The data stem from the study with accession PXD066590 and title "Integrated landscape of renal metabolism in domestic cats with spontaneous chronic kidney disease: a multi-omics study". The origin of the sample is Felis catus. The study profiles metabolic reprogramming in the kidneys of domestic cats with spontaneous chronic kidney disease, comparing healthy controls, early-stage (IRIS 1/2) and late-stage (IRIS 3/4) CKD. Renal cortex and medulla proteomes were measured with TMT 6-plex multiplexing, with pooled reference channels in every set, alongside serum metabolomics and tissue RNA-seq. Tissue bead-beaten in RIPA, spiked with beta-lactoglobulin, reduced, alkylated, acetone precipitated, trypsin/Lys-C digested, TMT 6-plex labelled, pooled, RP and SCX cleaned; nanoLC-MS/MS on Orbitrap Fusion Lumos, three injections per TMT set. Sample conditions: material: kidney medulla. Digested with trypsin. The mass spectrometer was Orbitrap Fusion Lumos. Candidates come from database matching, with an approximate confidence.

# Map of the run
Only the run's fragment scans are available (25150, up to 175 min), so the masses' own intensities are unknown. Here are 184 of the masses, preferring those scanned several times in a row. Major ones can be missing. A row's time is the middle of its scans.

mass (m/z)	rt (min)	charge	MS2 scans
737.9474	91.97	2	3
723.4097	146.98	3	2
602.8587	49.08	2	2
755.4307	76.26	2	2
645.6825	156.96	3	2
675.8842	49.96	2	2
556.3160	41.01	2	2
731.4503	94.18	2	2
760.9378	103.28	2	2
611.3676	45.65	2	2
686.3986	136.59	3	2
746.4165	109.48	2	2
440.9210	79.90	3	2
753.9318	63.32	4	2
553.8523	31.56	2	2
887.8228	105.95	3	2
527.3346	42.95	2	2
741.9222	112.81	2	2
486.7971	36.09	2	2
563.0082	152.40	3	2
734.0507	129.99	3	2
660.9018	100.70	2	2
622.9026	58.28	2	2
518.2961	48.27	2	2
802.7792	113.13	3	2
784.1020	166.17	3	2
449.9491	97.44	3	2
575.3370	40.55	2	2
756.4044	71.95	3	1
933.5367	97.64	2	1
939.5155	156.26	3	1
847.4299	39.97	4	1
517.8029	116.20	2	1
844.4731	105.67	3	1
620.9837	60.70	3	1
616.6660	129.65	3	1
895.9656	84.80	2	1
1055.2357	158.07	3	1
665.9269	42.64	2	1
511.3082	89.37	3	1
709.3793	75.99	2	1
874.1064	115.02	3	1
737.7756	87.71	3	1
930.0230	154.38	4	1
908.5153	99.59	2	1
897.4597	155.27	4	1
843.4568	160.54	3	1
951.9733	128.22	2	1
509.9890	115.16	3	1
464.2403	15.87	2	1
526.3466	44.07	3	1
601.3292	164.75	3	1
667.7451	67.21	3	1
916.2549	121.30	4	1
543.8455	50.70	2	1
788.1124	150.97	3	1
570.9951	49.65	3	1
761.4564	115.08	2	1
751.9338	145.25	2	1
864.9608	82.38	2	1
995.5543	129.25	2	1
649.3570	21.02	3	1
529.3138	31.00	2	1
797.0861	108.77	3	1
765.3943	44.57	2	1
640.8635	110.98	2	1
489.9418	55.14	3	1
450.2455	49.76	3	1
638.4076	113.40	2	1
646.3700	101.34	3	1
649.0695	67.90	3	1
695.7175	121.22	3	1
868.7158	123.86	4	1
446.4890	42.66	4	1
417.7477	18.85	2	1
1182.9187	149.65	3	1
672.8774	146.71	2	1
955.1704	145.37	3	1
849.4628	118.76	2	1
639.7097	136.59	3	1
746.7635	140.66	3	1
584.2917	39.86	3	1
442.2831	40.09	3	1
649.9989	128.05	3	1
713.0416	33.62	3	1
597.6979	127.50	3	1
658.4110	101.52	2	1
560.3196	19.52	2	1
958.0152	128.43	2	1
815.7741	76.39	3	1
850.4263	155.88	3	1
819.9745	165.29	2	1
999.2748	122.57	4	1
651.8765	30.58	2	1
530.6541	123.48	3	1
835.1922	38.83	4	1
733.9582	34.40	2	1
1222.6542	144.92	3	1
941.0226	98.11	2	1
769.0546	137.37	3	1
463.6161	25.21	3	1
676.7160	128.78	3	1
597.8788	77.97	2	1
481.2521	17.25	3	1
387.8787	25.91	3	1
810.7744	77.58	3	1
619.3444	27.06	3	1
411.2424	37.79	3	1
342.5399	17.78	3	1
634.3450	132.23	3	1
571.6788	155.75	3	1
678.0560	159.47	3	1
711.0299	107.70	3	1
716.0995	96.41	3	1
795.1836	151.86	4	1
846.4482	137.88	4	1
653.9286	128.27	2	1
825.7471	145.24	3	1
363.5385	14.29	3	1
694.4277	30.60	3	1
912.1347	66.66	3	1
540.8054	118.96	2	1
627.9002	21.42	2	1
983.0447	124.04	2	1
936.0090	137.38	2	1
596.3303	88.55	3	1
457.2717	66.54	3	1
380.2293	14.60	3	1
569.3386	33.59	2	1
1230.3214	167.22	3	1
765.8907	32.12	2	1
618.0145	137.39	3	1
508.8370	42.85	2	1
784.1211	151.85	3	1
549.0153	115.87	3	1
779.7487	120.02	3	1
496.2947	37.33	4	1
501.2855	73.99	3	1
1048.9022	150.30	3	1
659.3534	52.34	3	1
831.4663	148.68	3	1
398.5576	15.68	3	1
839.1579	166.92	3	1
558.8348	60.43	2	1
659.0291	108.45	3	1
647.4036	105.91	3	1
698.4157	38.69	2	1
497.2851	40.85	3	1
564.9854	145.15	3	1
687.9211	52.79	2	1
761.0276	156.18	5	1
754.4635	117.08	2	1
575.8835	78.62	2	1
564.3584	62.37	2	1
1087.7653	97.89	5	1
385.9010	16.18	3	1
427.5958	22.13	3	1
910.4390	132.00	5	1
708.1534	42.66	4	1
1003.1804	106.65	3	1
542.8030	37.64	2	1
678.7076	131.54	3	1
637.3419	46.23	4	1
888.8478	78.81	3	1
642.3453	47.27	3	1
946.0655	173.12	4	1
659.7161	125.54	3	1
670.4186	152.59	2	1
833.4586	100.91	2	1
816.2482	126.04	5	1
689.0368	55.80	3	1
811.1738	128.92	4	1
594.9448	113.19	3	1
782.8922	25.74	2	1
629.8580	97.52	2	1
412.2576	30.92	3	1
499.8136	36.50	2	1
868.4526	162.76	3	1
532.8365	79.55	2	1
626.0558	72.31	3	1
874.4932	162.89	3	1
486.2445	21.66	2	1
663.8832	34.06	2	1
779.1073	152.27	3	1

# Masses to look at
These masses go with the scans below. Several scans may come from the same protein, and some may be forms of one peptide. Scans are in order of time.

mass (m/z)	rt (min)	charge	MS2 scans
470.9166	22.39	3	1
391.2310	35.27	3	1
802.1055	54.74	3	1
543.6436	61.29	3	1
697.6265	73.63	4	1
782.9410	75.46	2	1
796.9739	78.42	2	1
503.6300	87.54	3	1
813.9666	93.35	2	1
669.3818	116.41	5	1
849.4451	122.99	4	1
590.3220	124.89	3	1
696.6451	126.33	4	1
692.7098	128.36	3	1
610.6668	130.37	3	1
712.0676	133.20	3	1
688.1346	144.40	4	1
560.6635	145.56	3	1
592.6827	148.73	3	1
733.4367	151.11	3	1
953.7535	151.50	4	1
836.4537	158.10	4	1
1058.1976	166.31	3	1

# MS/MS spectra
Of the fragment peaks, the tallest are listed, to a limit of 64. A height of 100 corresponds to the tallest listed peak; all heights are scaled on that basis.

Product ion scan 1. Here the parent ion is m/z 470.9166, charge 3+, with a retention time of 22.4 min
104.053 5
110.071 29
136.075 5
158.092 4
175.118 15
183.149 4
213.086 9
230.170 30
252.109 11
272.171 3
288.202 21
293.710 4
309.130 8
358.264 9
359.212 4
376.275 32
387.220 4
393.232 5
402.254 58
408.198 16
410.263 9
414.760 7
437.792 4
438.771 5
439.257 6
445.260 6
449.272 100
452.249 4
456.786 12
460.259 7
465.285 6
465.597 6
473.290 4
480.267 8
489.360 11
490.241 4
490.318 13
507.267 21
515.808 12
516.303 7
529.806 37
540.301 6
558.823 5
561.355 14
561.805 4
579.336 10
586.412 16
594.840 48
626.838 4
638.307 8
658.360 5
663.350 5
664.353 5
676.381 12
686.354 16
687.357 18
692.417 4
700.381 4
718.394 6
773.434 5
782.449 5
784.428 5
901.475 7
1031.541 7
Fragment assignments: 376.275 y(1) | 490.318 y(2) | 561.355 y(3) | 676.381 y(4) | 773.434 y(5) | 387.220 y(5)^2 | 252.109 b(2) | 309.130 b(3) | 408.198 b(4) | 507.267 b(5) | 638.307 b(6) | 358.264 y(1)-H2O | 473.290 y(2)-NH3 | 490.241 b(5)-NH3 | 104.053 imm M | 110.071 imm H | 230.170 cleaved tag
Top candidate: NHGVVMPDANK[+229.1629] - 99%

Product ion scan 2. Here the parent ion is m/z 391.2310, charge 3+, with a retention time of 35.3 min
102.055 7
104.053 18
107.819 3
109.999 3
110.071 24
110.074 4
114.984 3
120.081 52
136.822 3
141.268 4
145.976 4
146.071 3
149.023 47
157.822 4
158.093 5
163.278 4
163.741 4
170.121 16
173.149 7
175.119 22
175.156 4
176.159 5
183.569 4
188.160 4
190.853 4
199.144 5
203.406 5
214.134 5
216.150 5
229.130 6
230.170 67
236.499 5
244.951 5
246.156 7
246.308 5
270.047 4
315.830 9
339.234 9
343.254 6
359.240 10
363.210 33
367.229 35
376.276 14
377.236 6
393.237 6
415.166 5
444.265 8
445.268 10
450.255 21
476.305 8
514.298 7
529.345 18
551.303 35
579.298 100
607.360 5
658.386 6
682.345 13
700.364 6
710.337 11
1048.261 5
Fragment assignments: 175.119 y(1) | 246.156 y(2) | 359.240 y(3) | 529.345 y(5) | 658.386 y(6) | 367.229 b(1) | 514.298 b(2) | 700.364 b(4) | 158.093 y(1)-NH3 | 229.130 y(2)-NH3 | 682.345 b(4)-H2O | 339.234 a(1) | 102.055 imm E | 110.071 imm H | 120.081 imm F | 230.170 cleaved tag
Top candidate: [+229.1629]-HFEGLIAR - 99%

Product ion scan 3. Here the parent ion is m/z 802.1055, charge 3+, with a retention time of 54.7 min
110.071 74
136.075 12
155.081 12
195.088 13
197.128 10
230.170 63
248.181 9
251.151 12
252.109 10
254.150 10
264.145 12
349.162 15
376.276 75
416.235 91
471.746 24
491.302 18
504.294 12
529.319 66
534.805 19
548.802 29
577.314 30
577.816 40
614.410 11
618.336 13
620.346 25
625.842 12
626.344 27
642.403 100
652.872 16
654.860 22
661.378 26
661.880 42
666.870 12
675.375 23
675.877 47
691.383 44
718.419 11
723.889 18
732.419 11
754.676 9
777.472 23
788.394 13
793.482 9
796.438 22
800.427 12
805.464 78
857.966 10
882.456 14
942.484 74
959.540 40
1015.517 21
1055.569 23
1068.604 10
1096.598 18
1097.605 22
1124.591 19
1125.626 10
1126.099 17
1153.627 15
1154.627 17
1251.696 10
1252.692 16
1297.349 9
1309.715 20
Fragment assignments: 376.276 y(1) | 491.302 y(2) | 620.346 y(3) | 691.383 y(4) | 942.484 y(6) | 471.746 y(6)^2 | 1055.569 y(7) | 1154.627 y(8) | 577.816 y(8)^2 | 1251.696 y(9) | 626.344 y(9)^2 | 654.860 y(10)^2 | 800.427 y(13)^2 | 416.235 b(2) | 529.319 b(3) | 642.403 b(4) | 805.464 b(5) | 959.540 b(7) | 1096.598 b(8) | 548.802 b(8)^2 | 1153.627 b(9) | 577.314 b(9)^2 | 625.842 b(10)^2 | 675.375 b(11)^2 | 788.394 y(5)-NH3 | 614.410 a(4) | 777.472 a(5) | 1068.604 a(8) | 1125.626 a(9) | 796.438 precursor-NH3^3 | 155.081 internal PG | 195.088 internal GH | 197.128 internal PV | 251.151 internal IH | 252.109 internal HN | 254.150 internal GPV | 349.162 internal PGHG | 110.071 imm H | 136.075 imm Y | 230.170 cleaved tag | 1097.605 b(8)+i
Top candidate: [+229.1629]-ADIIYPGHGPVIHNAEDK[+229.1629] - 99%

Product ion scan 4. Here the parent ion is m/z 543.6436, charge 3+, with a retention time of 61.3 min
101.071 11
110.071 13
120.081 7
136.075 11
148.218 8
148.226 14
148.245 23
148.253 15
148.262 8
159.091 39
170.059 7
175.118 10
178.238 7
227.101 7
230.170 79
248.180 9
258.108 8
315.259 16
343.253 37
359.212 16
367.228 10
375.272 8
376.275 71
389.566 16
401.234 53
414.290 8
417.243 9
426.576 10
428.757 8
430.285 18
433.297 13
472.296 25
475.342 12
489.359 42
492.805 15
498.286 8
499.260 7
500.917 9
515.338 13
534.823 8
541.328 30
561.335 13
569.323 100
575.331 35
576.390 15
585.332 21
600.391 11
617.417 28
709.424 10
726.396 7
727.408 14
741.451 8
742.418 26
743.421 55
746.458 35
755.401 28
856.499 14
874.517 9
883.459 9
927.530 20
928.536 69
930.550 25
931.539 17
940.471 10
Fragment assignments: 376.275 y(1) | 489.359 y(2) | 617.417 y(3) | 746.458 y(4) | 874.517 y(5) | 401.234 b(2) | 498.286 b(3) | 569.323 b(4) | 755.401 b(5) | 883.459 b(6) | 600.391 y(3)-NH3 | 856.499 y(5)-H2O | 428.757 y(5)-H2O^2 | 541.328 a(4) | 727.408 a(5) | 101.071 imm Q | 159.091 imm W | 230.170 cleaved tag
Top candidate: [+229.1629]-GNPAWQEQLK[+229.1629] - 99%

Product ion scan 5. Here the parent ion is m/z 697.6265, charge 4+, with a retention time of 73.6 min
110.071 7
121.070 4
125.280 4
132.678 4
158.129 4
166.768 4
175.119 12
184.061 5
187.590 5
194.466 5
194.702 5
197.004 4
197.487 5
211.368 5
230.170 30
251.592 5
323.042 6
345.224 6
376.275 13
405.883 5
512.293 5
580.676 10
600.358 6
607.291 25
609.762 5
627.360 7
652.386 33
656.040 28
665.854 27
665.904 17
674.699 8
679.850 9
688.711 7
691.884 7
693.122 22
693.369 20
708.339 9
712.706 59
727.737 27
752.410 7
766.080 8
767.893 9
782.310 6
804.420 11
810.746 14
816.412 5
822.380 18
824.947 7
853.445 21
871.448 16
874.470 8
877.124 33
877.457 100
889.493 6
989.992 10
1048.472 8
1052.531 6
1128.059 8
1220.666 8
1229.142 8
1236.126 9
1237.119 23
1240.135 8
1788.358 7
Fragment assignments: 376.275 y(1) | 652.386 y(3) | 627.360 y(6)^2 | 691.884 y(7)^2 | 580.676 y(8)^3 | 656.040 y(10)^3 | 727.737 y(12)^3 | 766.080 y(13)^3 | 804.420 y(14)^3 | 607.291 b(3) | 708.339 b(4) | 822.380 b(5) | 1048.472 b(7) | 767.893 b(9)^2 | 712.706 b(12)^3 | 693.122 precursor-H2O^4 | 693.369 precursor-NH3^4 | 230.170 cleaved tag
Top candidate: [+229.1629]-FDDTNPEK[+229.1629]EK[+229.1629]EDFEK[+229.1629] - 99%

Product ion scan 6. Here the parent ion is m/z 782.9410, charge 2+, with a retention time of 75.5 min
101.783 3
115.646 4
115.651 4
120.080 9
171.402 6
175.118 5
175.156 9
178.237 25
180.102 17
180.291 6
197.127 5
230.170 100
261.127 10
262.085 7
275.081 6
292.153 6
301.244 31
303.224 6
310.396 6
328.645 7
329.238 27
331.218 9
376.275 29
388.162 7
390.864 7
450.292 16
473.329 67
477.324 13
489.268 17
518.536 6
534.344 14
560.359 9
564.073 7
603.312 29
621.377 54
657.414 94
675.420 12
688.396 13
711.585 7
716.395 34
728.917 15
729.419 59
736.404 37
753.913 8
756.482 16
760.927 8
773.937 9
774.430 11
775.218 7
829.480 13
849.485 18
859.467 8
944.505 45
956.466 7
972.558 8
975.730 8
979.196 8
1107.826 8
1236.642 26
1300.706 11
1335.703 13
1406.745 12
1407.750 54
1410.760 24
Fragment assignments: 376.275 y(1) | 477.324 y(2) | 534.344 y(3) | 621.377 y(4) | 736.404 y(5) | 849.485 y(6) | 1236.642 y(9) | 329.238 b(1) | 489.268 b(2) | 603.312 b(3) | 716.395 b(4) | 829.480 b(5) | 944.505 b(6) | 301.244 a(1) | 688.396 a(4) | 773.937 precursor-H2O^2 | 774.430 precursor-NH3^2 | 388.162 internal C[+57.0215]NL | 230.170 cleaved tag
Top candidate: [+229.1629]-VC[+57.0215]NLIDSGTK[+229.1629] - 99%

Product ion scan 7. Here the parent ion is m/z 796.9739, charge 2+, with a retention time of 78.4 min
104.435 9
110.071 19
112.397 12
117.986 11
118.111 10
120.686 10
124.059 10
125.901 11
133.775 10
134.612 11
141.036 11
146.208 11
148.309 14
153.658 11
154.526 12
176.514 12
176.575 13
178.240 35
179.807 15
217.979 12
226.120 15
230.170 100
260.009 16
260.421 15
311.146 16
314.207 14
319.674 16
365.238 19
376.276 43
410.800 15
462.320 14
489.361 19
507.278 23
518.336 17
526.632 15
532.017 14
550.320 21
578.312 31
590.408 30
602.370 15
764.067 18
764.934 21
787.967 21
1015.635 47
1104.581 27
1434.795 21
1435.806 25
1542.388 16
Fragment assignments: 376.276 y(1) | 489.361 y(2) | 590.408 y(3) | 1015.635 y(7) | 507.278 b(3) | 578.312 b(4) | 1104.581 b(9) | 365.238 a(1) | 550.320 a(4) | 787.967 precursor-H2O^2 | 226.120 internal GAP | 230.170 cleaved tag
Top candidate: [+229.1629]-YGGAPQSLTLK[+229.1629] - 99%

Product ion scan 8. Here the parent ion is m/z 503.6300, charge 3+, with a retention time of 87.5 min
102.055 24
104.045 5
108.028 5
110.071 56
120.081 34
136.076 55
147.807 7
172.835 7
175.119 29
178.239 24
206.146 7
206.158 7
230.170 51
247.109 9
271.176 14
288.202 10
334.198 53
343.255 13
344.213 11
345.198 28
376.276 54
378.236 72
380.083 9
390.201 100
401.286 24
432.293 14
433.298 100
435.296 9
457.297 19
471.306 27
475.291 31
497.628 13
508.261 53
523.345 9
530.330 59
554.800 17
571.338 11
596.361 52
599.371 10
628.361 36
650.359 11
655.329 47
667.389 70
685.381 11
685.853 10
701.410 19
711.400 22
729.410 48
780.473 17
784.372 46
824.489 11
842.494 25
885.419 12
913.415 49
Fragment assignments: 175.119 y(1) | 288.202 y(2) | 401.286 y(3) | 530.330 y(4) | 667.389 y(5) | 334.198 y(5)^2 | 780.473 y(6) | 344.213 b(1) | 457.297 b(2) | 571.338 b(3) | 628.361 b(4) | 729.410 b(5) | 842.494 b(6) | 554.800 b(8)^2 | 271.176 y(2)-NH3 | 650.359 y(5)-NH3 | 711.400 b(5)-H2O | 824.489 b(6)-H2O | 701.410 a(5) | 497.628 precursor-H2O^3 | 102.055 imm E | 110.071 imm H | 230.170 cleaved tag
Top candidate: [+229.1629]-NLNGTLHELLR - 99%

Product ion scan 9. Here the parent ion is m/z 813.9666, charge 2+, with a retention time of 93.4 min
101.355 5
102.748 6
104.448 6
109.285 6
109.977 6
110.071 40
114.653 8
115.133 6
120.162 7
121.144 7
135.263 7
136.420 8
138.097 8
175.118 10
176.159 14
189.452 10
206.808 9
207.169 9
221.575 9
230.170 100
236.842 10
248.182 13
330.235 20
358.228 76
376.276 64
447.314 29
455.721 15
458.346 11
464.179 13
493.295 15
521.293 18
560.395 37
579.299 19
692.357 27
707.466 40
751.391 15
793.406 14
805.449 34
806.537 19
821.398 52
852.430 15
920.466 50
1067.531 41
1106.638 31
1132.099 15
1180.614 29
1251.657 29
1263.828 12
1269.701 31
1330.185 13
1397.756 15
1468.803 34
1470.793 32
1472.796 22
Fragment assignments: 376.276 y(1) | 447.314 y(2) | 560.395 y(3) | 707.466 y(4) | 806.537 y(5) | 1106.638 y(8) | 1269.701 y(9) | 358.228 b(1) | 521.293 b(2) | 692.357 b(4) | 821.398 b(5) | 920.466 b(6) | 1067.531 b(7) | 1180.614 b(8) | 1251.657 b(9) | 330.235 a(1) | 493.295 a(2) | 793.406 a(5) | 805.449 precursor-NH3^2 | 464.179 internal YGNE | 230.170 cleaved tag
Top candidate: [+229.1629]-QYGNEVFLAK[+229.1629] - 99%

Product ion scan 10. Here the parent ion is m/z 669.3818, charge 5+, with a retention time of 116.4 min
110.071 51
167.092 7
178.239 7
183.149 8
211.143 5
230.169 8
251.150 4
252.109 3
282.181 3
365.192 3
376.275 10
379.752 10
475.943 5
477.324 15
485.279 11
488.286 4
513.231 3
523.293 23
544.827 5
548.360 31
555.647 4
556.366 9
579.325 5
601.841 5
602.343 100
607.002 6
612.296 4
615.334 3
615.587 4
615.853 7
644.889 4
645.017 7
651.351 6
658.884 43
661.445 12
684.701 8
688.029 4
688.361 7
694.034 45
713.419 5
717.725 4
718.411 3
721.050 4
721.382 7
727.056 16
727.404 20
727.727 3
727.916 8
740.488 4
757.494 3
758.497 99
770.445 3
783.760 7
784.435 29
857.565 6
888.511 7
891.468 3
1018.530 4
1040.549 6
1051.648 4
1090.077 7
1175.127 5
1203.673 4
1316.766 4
Fragment assignments: 376.275 y(1) | 477.324 y(2) | 548.360 y(3) | 661.445 y(4) | 758.497 y(5) | 379.752 y(5)^2 | 857.565 y(6) | 1051.648 y(8) | 888.511 y(15)^2 | 488.286 b(4)^2 | 544.827 b(5)^2 | 1203.673 b(6) | 602.343 b(6)^2 | 1316.766 b(7) | 658.884 b(7)^2 | 485.279 b(8)^3 | 784.435 b(9)^2 | 523.293 b(9)^3 | 555.647 b(10)^3 | 579.325 b(11)^3 | 1040.549 b(14)^2 | 694.034 b(14)^3 | 1090.077 b(15)^2 | 727.056 b(15)^3 | 1175.127 b(17)^2 | 783.760 b(17)^3 | 740.488 y(5)-H2O | 718.411 b(8)-H2O^2 | 183.149 internal PL-CO | 211.143 internal PL | 251.150 internal IH | 252.109 internal HN | 282.181 internal PLA | 365.192 internal IHN | 513.231 internal PATNE | 612.296 internal PATNEV | 110.071 imm H | 230.169 cleaved tag
Top candidate: [+229.1629]-SDK[+229.1629]WIDIHNPATNEVIGHVPLATK[+229.1629] - 99%

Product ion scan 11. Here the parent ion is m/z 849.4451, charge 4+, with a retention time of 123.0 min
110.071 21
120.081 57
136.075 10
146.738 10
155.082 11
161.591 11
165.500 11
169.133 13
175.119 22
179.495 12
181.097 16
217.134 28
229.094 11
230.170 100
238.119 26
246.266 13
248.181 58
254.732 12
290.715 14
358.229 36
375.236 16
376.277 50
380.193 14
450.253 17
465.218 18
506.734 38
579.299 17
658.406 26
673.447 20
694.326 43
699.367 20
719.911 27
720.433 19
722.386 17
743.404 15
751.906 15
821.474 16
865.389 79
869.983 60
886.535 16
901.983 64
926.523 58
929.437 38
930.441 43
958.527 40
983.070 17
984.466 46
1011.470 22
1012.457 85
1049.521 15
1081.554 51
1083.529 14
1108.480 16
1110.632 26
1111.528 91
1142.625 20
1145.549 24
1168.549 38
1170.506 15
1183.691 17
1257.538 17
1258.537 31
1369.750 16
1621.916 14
Fragment assignments: 376.277 y(1) | 699.367 y(3) | 1145.549 y(7) | 751.906 y(8)^2 | 901.983 y(11)^2 | 958.527 y(12)^2 | 1142.625 y(16)^2 | 450.253 b(2) | 579.299 b(3) | 694.326 b(4) | 865.389 b(6) | 1012.457 b(7) | 1111.528 b(8) | 1168.549 b(9) | 929.437 y(5)-H2O | 465.218 y(5)-H2O^2 | 1081.554 y(7)-CH4SO | 719.911 y(8)-CH4SO^2 | 743.404 y(8)-NH3^2 | 869.983 y(11)-CH4SO^2 | 926.523 y(12)-CH4SO^2 | 1110.632 y(16)-CH4SO^2 | 984.466 a(7) | 1083.529 a(8) | 155.082 internal GP | 658.406 internal SNVK[+229.1629] | 120.081 imm F | 136.075 imm Y | 230.170 cleaved tag | 930.441 y(5)-H2O+i
Top candidate: [+229.1629]-GYEN[+0.9840]GNFVGPTIISNVK[+229.1629]PTM[+15.9949]TC[+57.0215]YK[+229.1629] - 98%

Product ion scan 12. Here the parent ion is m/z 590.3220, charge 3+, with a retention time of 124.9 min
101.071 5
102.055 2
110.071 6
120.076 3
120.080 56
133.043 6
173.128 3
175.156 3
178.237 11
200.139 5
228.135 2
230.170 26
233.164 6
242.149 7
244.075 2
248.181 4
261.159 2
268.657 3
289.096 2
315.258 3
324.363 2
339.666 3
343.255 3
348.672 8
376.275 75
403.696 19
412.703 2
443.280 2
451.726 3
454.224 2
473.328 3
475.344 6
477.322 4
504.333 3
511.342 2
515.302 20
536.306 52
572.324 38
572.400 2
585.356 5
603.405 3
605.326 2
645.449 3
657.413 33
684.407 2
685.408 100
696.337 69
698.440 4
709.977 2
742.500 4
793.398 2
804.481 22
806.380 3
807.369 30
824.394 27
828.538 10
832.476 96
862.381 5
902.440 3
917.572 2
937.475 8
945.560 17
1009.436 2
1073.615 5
Fragment assignments: 376.275 y(1) | 536.306 y(2) | 268.657 y(2)^2 | 696.337 y(3) | 348.672 y(3)^2 | 824.394 y(4) | 412.703 y(4)^2 | 937.475 y(5) | 343.255 b(1) | 515.302 b(3) | 572.324 b(4) | 685.408 b(5) | 832.476 b(6) | 945.560 b(7) | 1073.615 b(8) | 806.380 y(4)-H2O | 807.369 y(4)-NH3 | 315.258 a(1) | 657.413 a(5) | 804.481 a(6) | 233.164 internal LF-CO | 242.149 internal LQ | 261.159 internal LF | 289.096 internal QC[+57.0215] | 101.071 imm Q | 120.080 imm F | 133.043 imm C(cam) | 230.170 cleaved tag
Top candidate: [+229.1629]-LGDGLFLQC[+57.0215]C[+57.0215]K[+229.1629] - 99%

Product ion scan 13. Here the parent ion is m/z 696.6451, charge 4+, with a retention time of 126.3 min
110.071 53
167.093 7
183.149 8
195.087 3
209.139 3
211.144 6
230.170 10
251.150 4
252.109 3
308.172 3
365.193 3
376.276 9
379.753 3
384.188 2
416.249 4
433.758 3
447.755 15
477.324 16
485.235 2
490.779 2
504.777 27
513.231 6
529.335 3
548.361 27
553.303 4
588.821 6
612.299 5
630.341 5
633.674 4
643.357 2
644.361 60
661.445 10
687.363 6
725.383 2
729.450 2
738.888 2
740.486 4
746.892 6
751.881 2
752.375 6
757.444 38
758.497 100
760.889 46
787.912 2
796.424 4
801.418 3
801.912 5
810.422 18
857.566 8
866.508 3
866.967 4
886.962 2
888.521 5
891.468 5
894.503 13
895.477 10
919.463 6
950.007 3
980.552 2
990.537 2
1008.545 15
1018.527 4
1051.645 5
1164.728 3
Compared with scan 10, the neutral mass is about 559.32 Da lighter. Shared peaks include scan 10's y(2), y(3), y(4), y(5), y(5)^2, y(6), y(8) and y(15)^2. Shifted by that mass, divided by the ion's charge: scan 10's b(6) to 644.361 (b(3) here), b(7) to 757.444 (b(4) here), b(9)^2 to 504.777 (b(6)^2 here), b(14)^2 to 760.889 (b(11)^2 here), b(15)^2 to 810.422 (b(12)^2 here).
Fragment assignments: 376.276 y(1) | 477.324 y(2) | 548.361 y(3) | 661.445 y(4) | 758.497 y(5) | 379.753 y(5)^2 | 857.566 y(6) | 1051.645 y(8) | 1164.728 y(9) | 888.521 y(15)^2 | 416.249 b(1) | 529.335 b(2) | 644.361 b(3) | 757.444 b(4) | 894.503 b(5) | 447.755 b(5)^2 | 1008.545 b(6) | 504.777 b(6)^2 | 553.303 b(7)^2 | 588.821 b(8)^2 | 760.889 b(11)^2 | 810.422 b(12)^2 | 866.967 b(13)^2 | 895.477 b(14)^2 | 740.486 y(5)-H2O | 990.537 b(6)-H2O | 630.341 b(9)-H2O^2 | 687.363 b(10)-H2O^2 | 751.881 b(11)-H2O^2 | 752.375 b(11)-NH3^2 | 801.418 b(12)-H2O^2 | 801.912 b(12)-NH3^2 | 886.962 b(14)-NH3^2 | 729.450 a(4) | 866.508 a(5) | 980.552 a(6) | 167.093 internal GH-CO | 183.149 internal PL-CO | 195.087 internal GH | 211.144 internal PL | 251.150 internal IH | 252.109 internal HN | 308.172 internal IGH | 365.193 internal IHN | 384.188 internal NPAT | 513.231 internal PATNE | 612.299 internal PATNEV | 110.071 imm H | 230.170 cleaved tag
Top candidate: [+229.1629]-WIDIHNPATNEVIGHVPLATK[+229.1629] - 99%

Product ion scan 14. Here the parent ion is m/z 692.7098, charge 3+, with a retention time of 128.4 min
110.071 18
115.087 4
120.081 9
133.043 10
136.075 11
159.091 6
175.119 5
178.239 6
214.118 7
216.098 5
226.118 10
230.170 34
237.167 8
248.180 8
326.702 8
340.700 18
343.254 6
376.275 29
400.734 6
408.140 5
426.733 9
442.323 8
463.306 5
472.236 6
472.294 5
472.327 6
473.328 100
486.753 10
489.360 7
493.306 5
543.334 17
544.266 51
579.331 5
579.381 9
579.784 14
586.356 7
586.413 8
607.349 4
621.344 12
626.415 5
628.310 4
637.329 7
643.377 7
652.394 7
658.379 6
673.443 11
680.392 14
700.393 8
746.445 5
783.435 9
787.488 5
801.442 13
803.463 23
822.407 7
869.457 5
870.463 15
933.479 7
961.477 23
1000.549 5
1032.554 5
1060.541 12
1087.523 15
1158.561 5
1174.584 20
Fragment assignments: 376.275 y(1) | 473.328 y(2) | 237.167 y(2)^2 | 586.413 y(3) | 746.445 y(4) | 803.463 y(5) | 586.356 b(3) | 643.377 b(4) | 700.393 b(5) | 801.442 b(6) | 961.477 b(7) | 1060.541 b(8) | 1174.584 b(9) | 783.435 b(6)-H2O | 933.479 a(7) | 1032.554 a(8) | 216.098 internal GGT | 133.043 imm C(cam) | 159.091 imm W | 230.170 cleaved tag
Top candidate: [+229.1629]-WGLGGTC[+57.0215]VNVGC[+57.0215]IPK[+229.1629] - 99%

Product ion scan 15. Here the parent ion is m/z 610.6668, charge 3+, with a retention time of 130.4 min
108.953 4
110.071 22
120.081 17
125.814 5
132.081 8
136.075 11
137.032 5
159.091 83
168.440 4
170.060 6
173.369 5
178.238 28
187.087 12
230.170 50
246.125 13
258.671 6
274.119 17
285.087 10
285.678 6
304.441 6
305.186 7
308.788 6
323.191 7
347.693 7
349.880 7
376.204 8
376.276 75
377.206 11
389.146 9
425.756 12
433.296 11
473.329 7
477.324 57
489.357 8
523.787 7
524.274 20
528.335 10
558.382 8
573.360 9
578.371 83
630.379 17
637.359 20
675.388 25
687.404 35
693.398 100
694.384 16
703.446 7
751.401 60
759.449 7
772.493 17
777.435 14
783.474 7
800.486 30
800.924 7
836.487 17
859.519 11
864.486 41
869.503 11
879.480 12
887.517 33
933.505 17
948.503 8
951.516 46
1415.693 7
Fragment assignments: 376.276 y(1) | 477.324 y(2) | 578.371 y(3) | 693.398 y(4) | 879.480 y(5) | 377.206 b(1) | 524.274 b(2) | 637.359 b(3) | 694.384 b(4) | 751.401 b(5) | 864.486 b(6) | 951.516 b(7) | 675.388 y(4)-H2O | 948.503 y(6)-H2O | 573.360 b(3)-CH4SO | 630.379 b(4)-CH4SO | 687.404 b(5)-CH4SO | 800.486 b(6)-CH4SO | 887.517 b(7)-CH4SO | 933.505 b(7)-H2O | 836.487 a(6) | 246.125 internal SW-CO | 274.119 internal SW | 389.146 internal SWD | 120.081 imm F | 159.091 imm W | 230.170 cleaved tag
Top candidate: [+229.1629]-M[+15.9949]FIGGLSWDTTK[+229.1629] - 99%

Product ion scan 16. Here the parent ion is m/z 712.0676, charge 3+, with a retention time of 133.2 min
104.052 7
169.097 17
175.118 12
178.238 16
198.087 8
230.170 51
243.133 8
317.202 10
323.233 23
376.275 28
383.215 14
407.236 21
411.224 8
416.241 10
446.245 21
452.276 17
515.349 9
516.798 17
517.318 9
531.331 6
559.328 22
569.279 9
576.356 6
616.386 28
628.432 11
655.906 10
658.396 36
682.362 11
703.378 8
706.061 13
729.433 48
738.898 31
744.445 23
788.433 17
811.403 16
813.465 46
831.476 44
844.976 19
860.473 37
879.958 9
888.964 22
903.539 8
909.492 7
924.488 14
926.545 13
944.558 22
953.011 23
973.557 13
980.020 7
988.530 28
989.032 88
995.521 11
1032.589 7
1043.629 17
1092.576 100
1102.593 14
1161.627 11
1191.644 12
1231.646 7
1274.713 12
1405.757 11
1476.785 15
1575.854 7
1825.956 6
Fragment assignments: 376.275 y(1) | 323.233 y(3)^2 | 903.539 y(5) | 452.276 y(5)^2 | 1032.589 y(6) | 516.798 y(6)^2 | 1161.627 y(7) | 1274.713 y(8) | 1405.757 y(9) | 703.378 y(9)^2 | 1476.785 y(10) | 738.898 y(10)^2 | 1575.854 y(11) | 788.433 y(11)^2 | 844.976 y(12)^2 | 909.492 y(13)^2 | 317.202 b(1) | 446.245 b(2) | 559.328 b(3) | 658.396 b(4) | 729.433 b(5) | 860.473 b(6) | 973.557 b(7) | 1102.593 b(8) | 1231.646 b(9) | 879.958 b(13)^2 | 515.349 y(2)-NH3 | 628.432 y(3)-NH3 | 531.331 a(3) | 706.061 precursor-H2O^3 | 243.133 internal EL | 104.052 imm M | 230.170 cleaved tag
Top candidate: [+229.1629]-SELVAMLEEEELRK[+229.1629] - 99%

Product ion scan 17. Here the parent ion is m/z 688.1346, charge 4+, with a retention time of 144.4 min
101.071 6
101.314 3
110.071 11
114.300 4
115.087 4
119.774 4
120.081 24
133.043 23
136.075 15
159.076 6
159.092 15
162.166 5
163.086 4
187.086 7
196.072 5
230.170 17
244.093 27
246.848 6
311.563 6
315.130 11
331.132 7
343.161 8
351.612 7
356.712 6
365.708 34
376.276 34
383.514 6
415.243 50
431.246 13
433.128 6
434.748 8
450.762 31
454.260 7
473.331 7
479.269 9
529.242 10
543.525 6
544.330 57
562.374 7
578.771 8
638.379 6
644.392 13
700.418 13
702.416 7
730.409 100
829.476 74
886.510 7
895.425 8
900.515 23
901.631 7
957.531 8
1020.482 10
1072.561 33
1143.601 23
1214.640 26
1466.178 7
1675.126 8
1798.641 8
Fragment assignments: none made
Top candidate: none found

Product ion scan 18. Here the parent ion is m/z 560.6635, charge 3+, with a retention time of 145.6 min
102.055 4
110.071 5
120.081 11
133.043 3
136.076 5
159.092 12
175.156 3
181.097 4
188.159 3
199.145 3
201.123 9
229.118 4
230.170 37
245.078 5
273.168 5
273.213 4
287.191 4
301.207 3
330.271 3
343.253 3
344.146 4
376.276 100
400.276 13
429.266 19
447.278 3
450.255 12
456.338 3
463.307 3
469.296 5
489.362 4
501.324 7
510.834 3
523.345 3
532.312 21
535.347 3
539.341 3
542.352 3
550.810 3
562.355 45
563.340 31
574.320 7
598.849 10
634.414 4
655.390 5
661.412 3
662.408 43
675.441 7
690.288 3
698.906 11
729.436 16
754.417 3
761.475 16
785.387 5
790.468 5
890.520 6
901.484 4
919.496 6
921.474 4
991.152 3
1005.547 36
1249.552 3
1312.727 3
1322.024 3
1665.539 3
Fragment assignments: 376.276 y(1) | 562.355 y(2) | 675.441 y(3) | 790.468 y(4) | 287.191 b(1) | 450.255 b(2) | 563.340 b(3) | 662.408 b(4) | 761.475 b(5) | 890.520 b(6) | 1005.547 b(7) | 273.168 y(2)-NH3^2 | 550.810 y(7)-NH3^2 | 535.347 a(3) | 634.414 a(4) | 199.145 internal VV | 201.123 internal VE-CO | 229.118 internal VE | 245.078 internal ED | 344.146 internal VED | 102.055 imm E | 136.076 imm Y | 159.092 imm W | 230.170 cleaved tag
Top candidate: [+229.1629]-GYIVVEDLWK[+229.1629] - 99%

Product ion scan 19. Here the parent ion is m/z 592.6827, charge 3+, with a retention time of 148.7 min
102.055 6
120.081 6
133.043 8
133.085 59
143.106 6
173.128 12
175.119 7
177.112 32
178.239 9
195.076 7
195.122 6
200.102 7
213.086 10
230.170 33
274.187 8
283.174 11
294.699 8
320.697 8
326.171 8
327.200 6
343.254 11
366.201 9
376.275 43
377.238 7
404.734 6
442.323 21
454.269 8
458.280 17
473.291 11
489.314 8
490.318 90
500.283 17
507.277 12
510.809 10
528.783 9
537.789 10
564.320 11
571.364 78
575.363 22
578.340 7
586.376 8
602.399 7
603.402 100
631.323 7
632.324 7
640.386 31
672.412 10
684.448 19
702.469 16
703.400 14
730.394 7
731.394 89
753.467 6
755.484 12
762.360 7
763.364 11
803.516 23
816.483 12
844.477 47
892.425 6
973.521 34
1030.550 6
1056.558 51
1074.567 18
Fragment assignments: 376.275 y(1) | 490.318 y(2) | 603.402 y(3) | 702.469 y(4) | 803.516 y(5) | 343.254 b(1) | 442.323 b(2) | 571.364 b(3) | 731.394 b(4) | 844.477 b(5) | 973.521 b(6) | 1074.567 b(7) | 473.291 y(2)-NH3 | 586.376 y(3)-NH3 | 1056.558 b(7)-H2O | 703.400 a(4) | 816.483 a(5) | 327.200 internal VLN | 102.055 imm E | 133.043 imm C(cam) | 230.170 cleaved tag
Top candidate: [+229.1629]-LVEC[+57.0215]LETVLNK[+229.1629] - 99%

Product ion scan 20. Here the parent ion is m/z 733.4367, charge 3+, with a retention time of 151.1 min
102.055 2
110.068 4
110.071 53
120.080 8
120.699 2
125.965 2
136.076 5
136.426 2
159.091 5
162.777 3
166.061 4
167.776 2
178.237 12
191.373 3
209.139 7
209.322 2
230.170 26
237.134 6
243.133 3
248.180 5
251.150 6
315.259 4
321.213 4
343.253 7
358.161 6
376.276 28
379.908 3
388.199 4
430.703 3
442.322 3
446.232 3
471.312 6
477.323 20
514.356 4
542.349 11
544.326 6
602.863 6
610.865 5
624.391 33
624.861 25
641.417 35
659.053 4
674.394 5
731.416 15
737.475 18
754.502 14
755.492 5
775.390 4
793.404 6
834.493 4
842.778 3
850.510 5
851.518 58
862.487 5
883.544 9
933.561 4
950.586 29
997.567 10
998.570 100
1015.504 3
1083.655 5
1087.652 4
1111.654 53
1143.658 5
Fragment assignments: 376.276 y(1) | 477.323 y(2) | 624.391 y(3) | 737.475 y(4) | 851.518 y(5) | 950.586 y(6) | 1087.652 y(7) | 544.326 y(7)^2 | 343.253 b(1) | 471.312 b(2) | 542.349 b(3) | 641.417 b(4) | 754.502 b(5) | 883.544 b(6) | 998.570 b(7) | 1111.654 b(8) | 624.861 b(9)^2 | 674.394 b(10)^2 | 731.416 b(11)^2 | 834.493 y(5)-NH3 | 933.561 y(6)-NH3 | 315.259 a(1) | 514.356 a(3) | 1083.655 a(8) | 209.139 internal HV-CO | 237.134 internal HV | 243.133 internal LE | 251.150 internal IH | 358.161 internal LED | 102.055 imm E | 110.071 imm H | 120.080 imm F | 230.170 cleaved tag
Top candidate: [+229.1629]-LQAVLEDIHVNLFTK[+229.1629] - 99%

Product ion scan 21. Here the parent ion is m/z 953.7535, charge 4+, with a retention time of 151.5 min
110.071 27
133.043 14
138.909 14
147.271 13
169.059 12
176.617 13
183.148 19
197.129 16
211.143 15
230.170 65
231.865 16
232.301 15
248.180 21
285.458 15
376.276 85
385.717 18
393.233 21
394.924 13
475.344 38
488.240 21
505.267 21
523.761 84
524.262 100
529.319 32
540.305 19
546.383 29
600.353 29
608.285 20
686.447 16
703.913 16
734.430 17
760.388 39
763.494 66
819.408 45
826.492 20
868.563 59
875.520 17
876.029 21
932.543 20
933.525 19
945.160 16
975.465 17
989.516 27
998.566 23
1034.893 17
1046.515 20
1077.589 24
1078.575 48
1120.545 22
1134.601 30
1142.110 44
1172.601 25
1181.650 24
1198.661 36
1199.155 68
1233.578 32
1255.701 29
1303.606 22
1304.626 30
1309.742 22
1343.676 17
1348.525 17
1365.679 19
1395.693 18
Fragment assignments: 376.276 y(1) | 475.344 y(2) | 546.383 y(3) | 1309.742 y(10) | 1077.589 y(17)^2 | 529.319 b(3) | 600.353 b(4) | 760.388 b(5) | 975.465 b(7) | 1046.515 b(8) | 1303.606 b(11) | 110.071 imm H | 133.043 imm C(cam) | 230.170 cleaved tag
Top candidate: [+229.1629]-GIEAC[+57.0215]TNAADALLQC[+57.0215]MNVALRPGHDMLLAVK[+229.1629] via the M+1 peak - 90%

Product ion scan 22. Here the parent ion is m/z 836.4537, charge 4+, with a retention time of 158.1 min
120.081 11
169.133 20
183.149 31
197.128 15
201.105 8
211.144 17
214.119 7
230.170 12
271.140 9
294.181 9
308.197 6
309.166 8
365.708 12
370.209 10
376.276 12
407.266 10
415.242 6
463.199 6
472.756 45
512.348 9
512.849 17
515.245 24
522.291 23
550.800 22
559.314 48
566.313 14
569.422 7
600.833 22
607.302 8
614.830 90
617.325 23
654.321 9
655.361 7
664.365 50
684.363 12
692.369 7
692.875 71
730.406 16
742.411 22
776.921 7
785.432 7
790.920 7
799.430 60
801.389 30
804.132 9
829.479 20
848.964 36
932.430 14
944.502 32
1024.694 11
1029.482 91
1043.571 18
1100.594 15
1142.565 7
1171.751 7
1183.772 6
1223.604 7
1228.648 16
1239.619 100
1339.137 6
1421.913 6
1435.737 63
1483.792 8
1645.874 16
Fragment assignments: 654.321 y(6) | 801.389 y(7) | 932.430 y(8) | 1029.482 y(9) | 515.245 y(9)^2 | 1142.565 y(10) | 1239.619 y(11) | 1435.737 y(13) | 1645.874 y(15) | 617.325 b(3) | 309.166 b(3)^2 | 730.406 b(4) | 365.708 b(4)^2 | 829.479 b(5) | 415.242 b(5)^2 | 944.502 b(6) | 472.756 b(6)^2 | 1043.571 b(7) | 522.291 b(7)^2 | 1100.594 b(8) | 550.800 b(8)^2 | 1228.648 b(9) | 614.830 b(9)^2 | 664.365 b(10)^2 | 692.875 b(11)^2 | 742.411 b(12)^2 | 799.430 b(13)^2 | 848.964 b(14)^2 | 655.361 b(10)-H2O^2 | 684.363 b(11)-NH3^2 | 790.920 b(13)-NH3^2 | 169.133 internal VP-CO | 183.149 internal PI-CO | 197.128 internal VP | 211.144 internal PI | 214.119 internal VN | 271.140 internal GVN | 294.181 internal PVP | 308.197 internal PIP | 370.209 internal VGVN | 407.266 internal VPIP | 463.199 internal PMFS | 120.081 imm F | 230.170 cleaved tag
Top candidate: [+229.1629]-YSHLVDVGQVGVNVPIPVPLPMFSFTGSR via the M+1 peak - 99%

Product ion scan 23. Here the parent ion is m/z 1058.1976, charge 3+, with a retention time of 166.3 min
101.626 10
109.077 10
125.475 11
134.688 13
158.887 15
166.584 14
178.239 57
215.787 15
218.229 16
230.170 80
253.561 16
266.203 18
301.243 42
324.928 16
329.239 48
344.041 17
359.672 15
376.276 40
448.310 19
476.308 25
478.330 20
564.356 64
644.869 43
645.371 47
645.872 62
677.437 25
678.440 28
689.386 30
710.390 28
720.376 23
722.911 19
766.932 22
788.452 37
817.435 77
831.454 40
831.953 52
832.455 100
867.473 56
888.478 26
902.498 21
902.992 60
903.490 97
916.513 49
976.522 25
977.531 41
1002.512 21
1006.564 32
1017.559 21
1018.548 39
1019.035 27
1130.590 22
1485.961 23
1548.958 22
Fragment assignments: 720.376 y(6) | 817.435 y(7) | 888.478 y(8) | 1002.512 y(9) | 1130.590 y(10) | 689.386 b(4) | 788.452 b(5) | 916.513 b(6) | 230.170 cleaved tag
Top candidate: [+229.1629]-MQSLVQWGLDSYEYLQNAPPGFFPR - 90%

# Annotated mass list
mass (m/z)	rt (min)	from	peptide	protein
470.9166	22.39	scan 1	NHGVVMPDANK[+229.1629]	ALDH6A1
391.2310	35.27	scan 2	[+229.1629]-HFEGLIAR	EXOC1
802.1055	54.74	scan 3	[+229.1629]-ADIIYPGHGPVIHNAEDK[+229.1629]	LACTB2
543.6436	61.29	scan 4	[+229.1629]-GNPAWQEQLK[+229.1629]	EPRS1
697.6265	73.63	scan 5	[+229.1629]-FDDTNPEK[+229.1629]EK[+229.1629]EDFEK[+229.1629]	EPRS1
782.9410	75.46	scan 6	[+229.1629]-VC[+57.0215]NLIDSGTK[+229.1629]	ALDH6A1
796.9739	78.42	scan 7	[+229.1629]-YGGAPQSLTLK[+229.1629]	AP2A1
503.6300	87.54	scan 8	[+229.1629]-NLNGTLHELLR	ALDH18A1
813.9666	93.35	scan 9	[+229.1629]-QYGNEVFLAK[+229.1629]	CCT8
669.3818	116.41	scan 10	[+229.1629]-SDK[+229.1629]WIDIHNPATNEVIGHVPLATK[+229.1629]	ALDH6A1
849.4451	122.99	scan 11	[+229.1629]-GYEN[+0.9840]GNFVGPTIISNVK[+229.1629]PTM[+15.9949]TC[+57.0215]YK[+229.1629]	ALDH6A1
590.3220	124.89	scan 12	[+229.1629]-LGDGLFLQC[+57.0215]C[+57.0215]K[+229.1629]	IDH3G
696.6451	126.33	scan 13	[+229.1629]-WIDIHNPATNEVIGHVPLATK[+229.1629]	ALDH6A1
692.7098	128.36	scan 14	[+229.1629]-WGLGGTC[+57.0215]VNVGC[+57.0215]IPK[+229.1629]	TXNRD1
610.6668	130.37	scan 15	[+229.1629]-M[+15.9949]FIGGLSWDTTK[+229.1629]	HNRNPD
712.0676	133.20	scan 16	[+229.1629]-SELVAMLEEEELRK[+229.1629]	ARL1
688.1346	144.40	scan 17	unlabelled	-
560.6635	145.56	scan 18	[+229.1629]-GYIVVEDLWK[+229.1629]	APOO
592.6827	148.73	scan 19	[+229.1629]-LVEC[+57.0215]LETVLNK[+229.1629]	AP2A1
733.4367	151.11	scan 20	[+229.1629]-LQAVLEDIHVNLFTK[+229.1629]	EPRS1
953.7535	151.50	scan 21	[+229.1629]-GIEAC[+57.0215]TNAADALLQC[+57.0215]MNVALRPGHDMLLAVK[+229.1629] via the M+1 peak	EXOC1
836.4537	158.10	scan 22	[+229.1629]-YSHLVDVGQVGVNVPIPVPLPMFSFTGSR via the M+1 peak	ALDH6A1
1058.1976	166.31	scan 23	[+229.1629]-MQSLVQWGLDSYEYLQNAPPGFFPR	APOO

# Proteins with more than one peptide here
- Scans 1, 6, 10, 11, 13 and 22: 6 peptides of methylmalonate-semialdehyde dehydrogenase (CoA acylating) (ALDH6A1, A0ABI8AAA9). These scans cover residues 88-111, 323-333, 402-411, 427-450 and 495-523 of its 570 residues.
- Scans 2 and 21: 2 peptides of Exocyst complex component Sec3 PIP2-binding N-terminal domain-containing protein (EXOC1, A0ABI7W1P4). These scans cover residues 307-337 and 885-892 of its 919 residues.
- Scans 4, 5 and 20: 3 peptides of Glutamate--tRNA ligase (EPRS1, A0ABI7W2Q3). These scans cover residues 130-139, 236-250 and 1407-1421 of its 1576 residues.
- Scans 7 and 19: 2 peptides of AP-2 complex subunit alpha (AP2A1, A0ABI7ZEH1). These scans cover residues 280-290 and 847-857 of its 978 residues.
- Scans 18 and 23: 2 peptides of MICOS complex subunit (APOO, A0ABI7VXA9). These scans cover residues 107-131 and 191-200 of its 216 residues.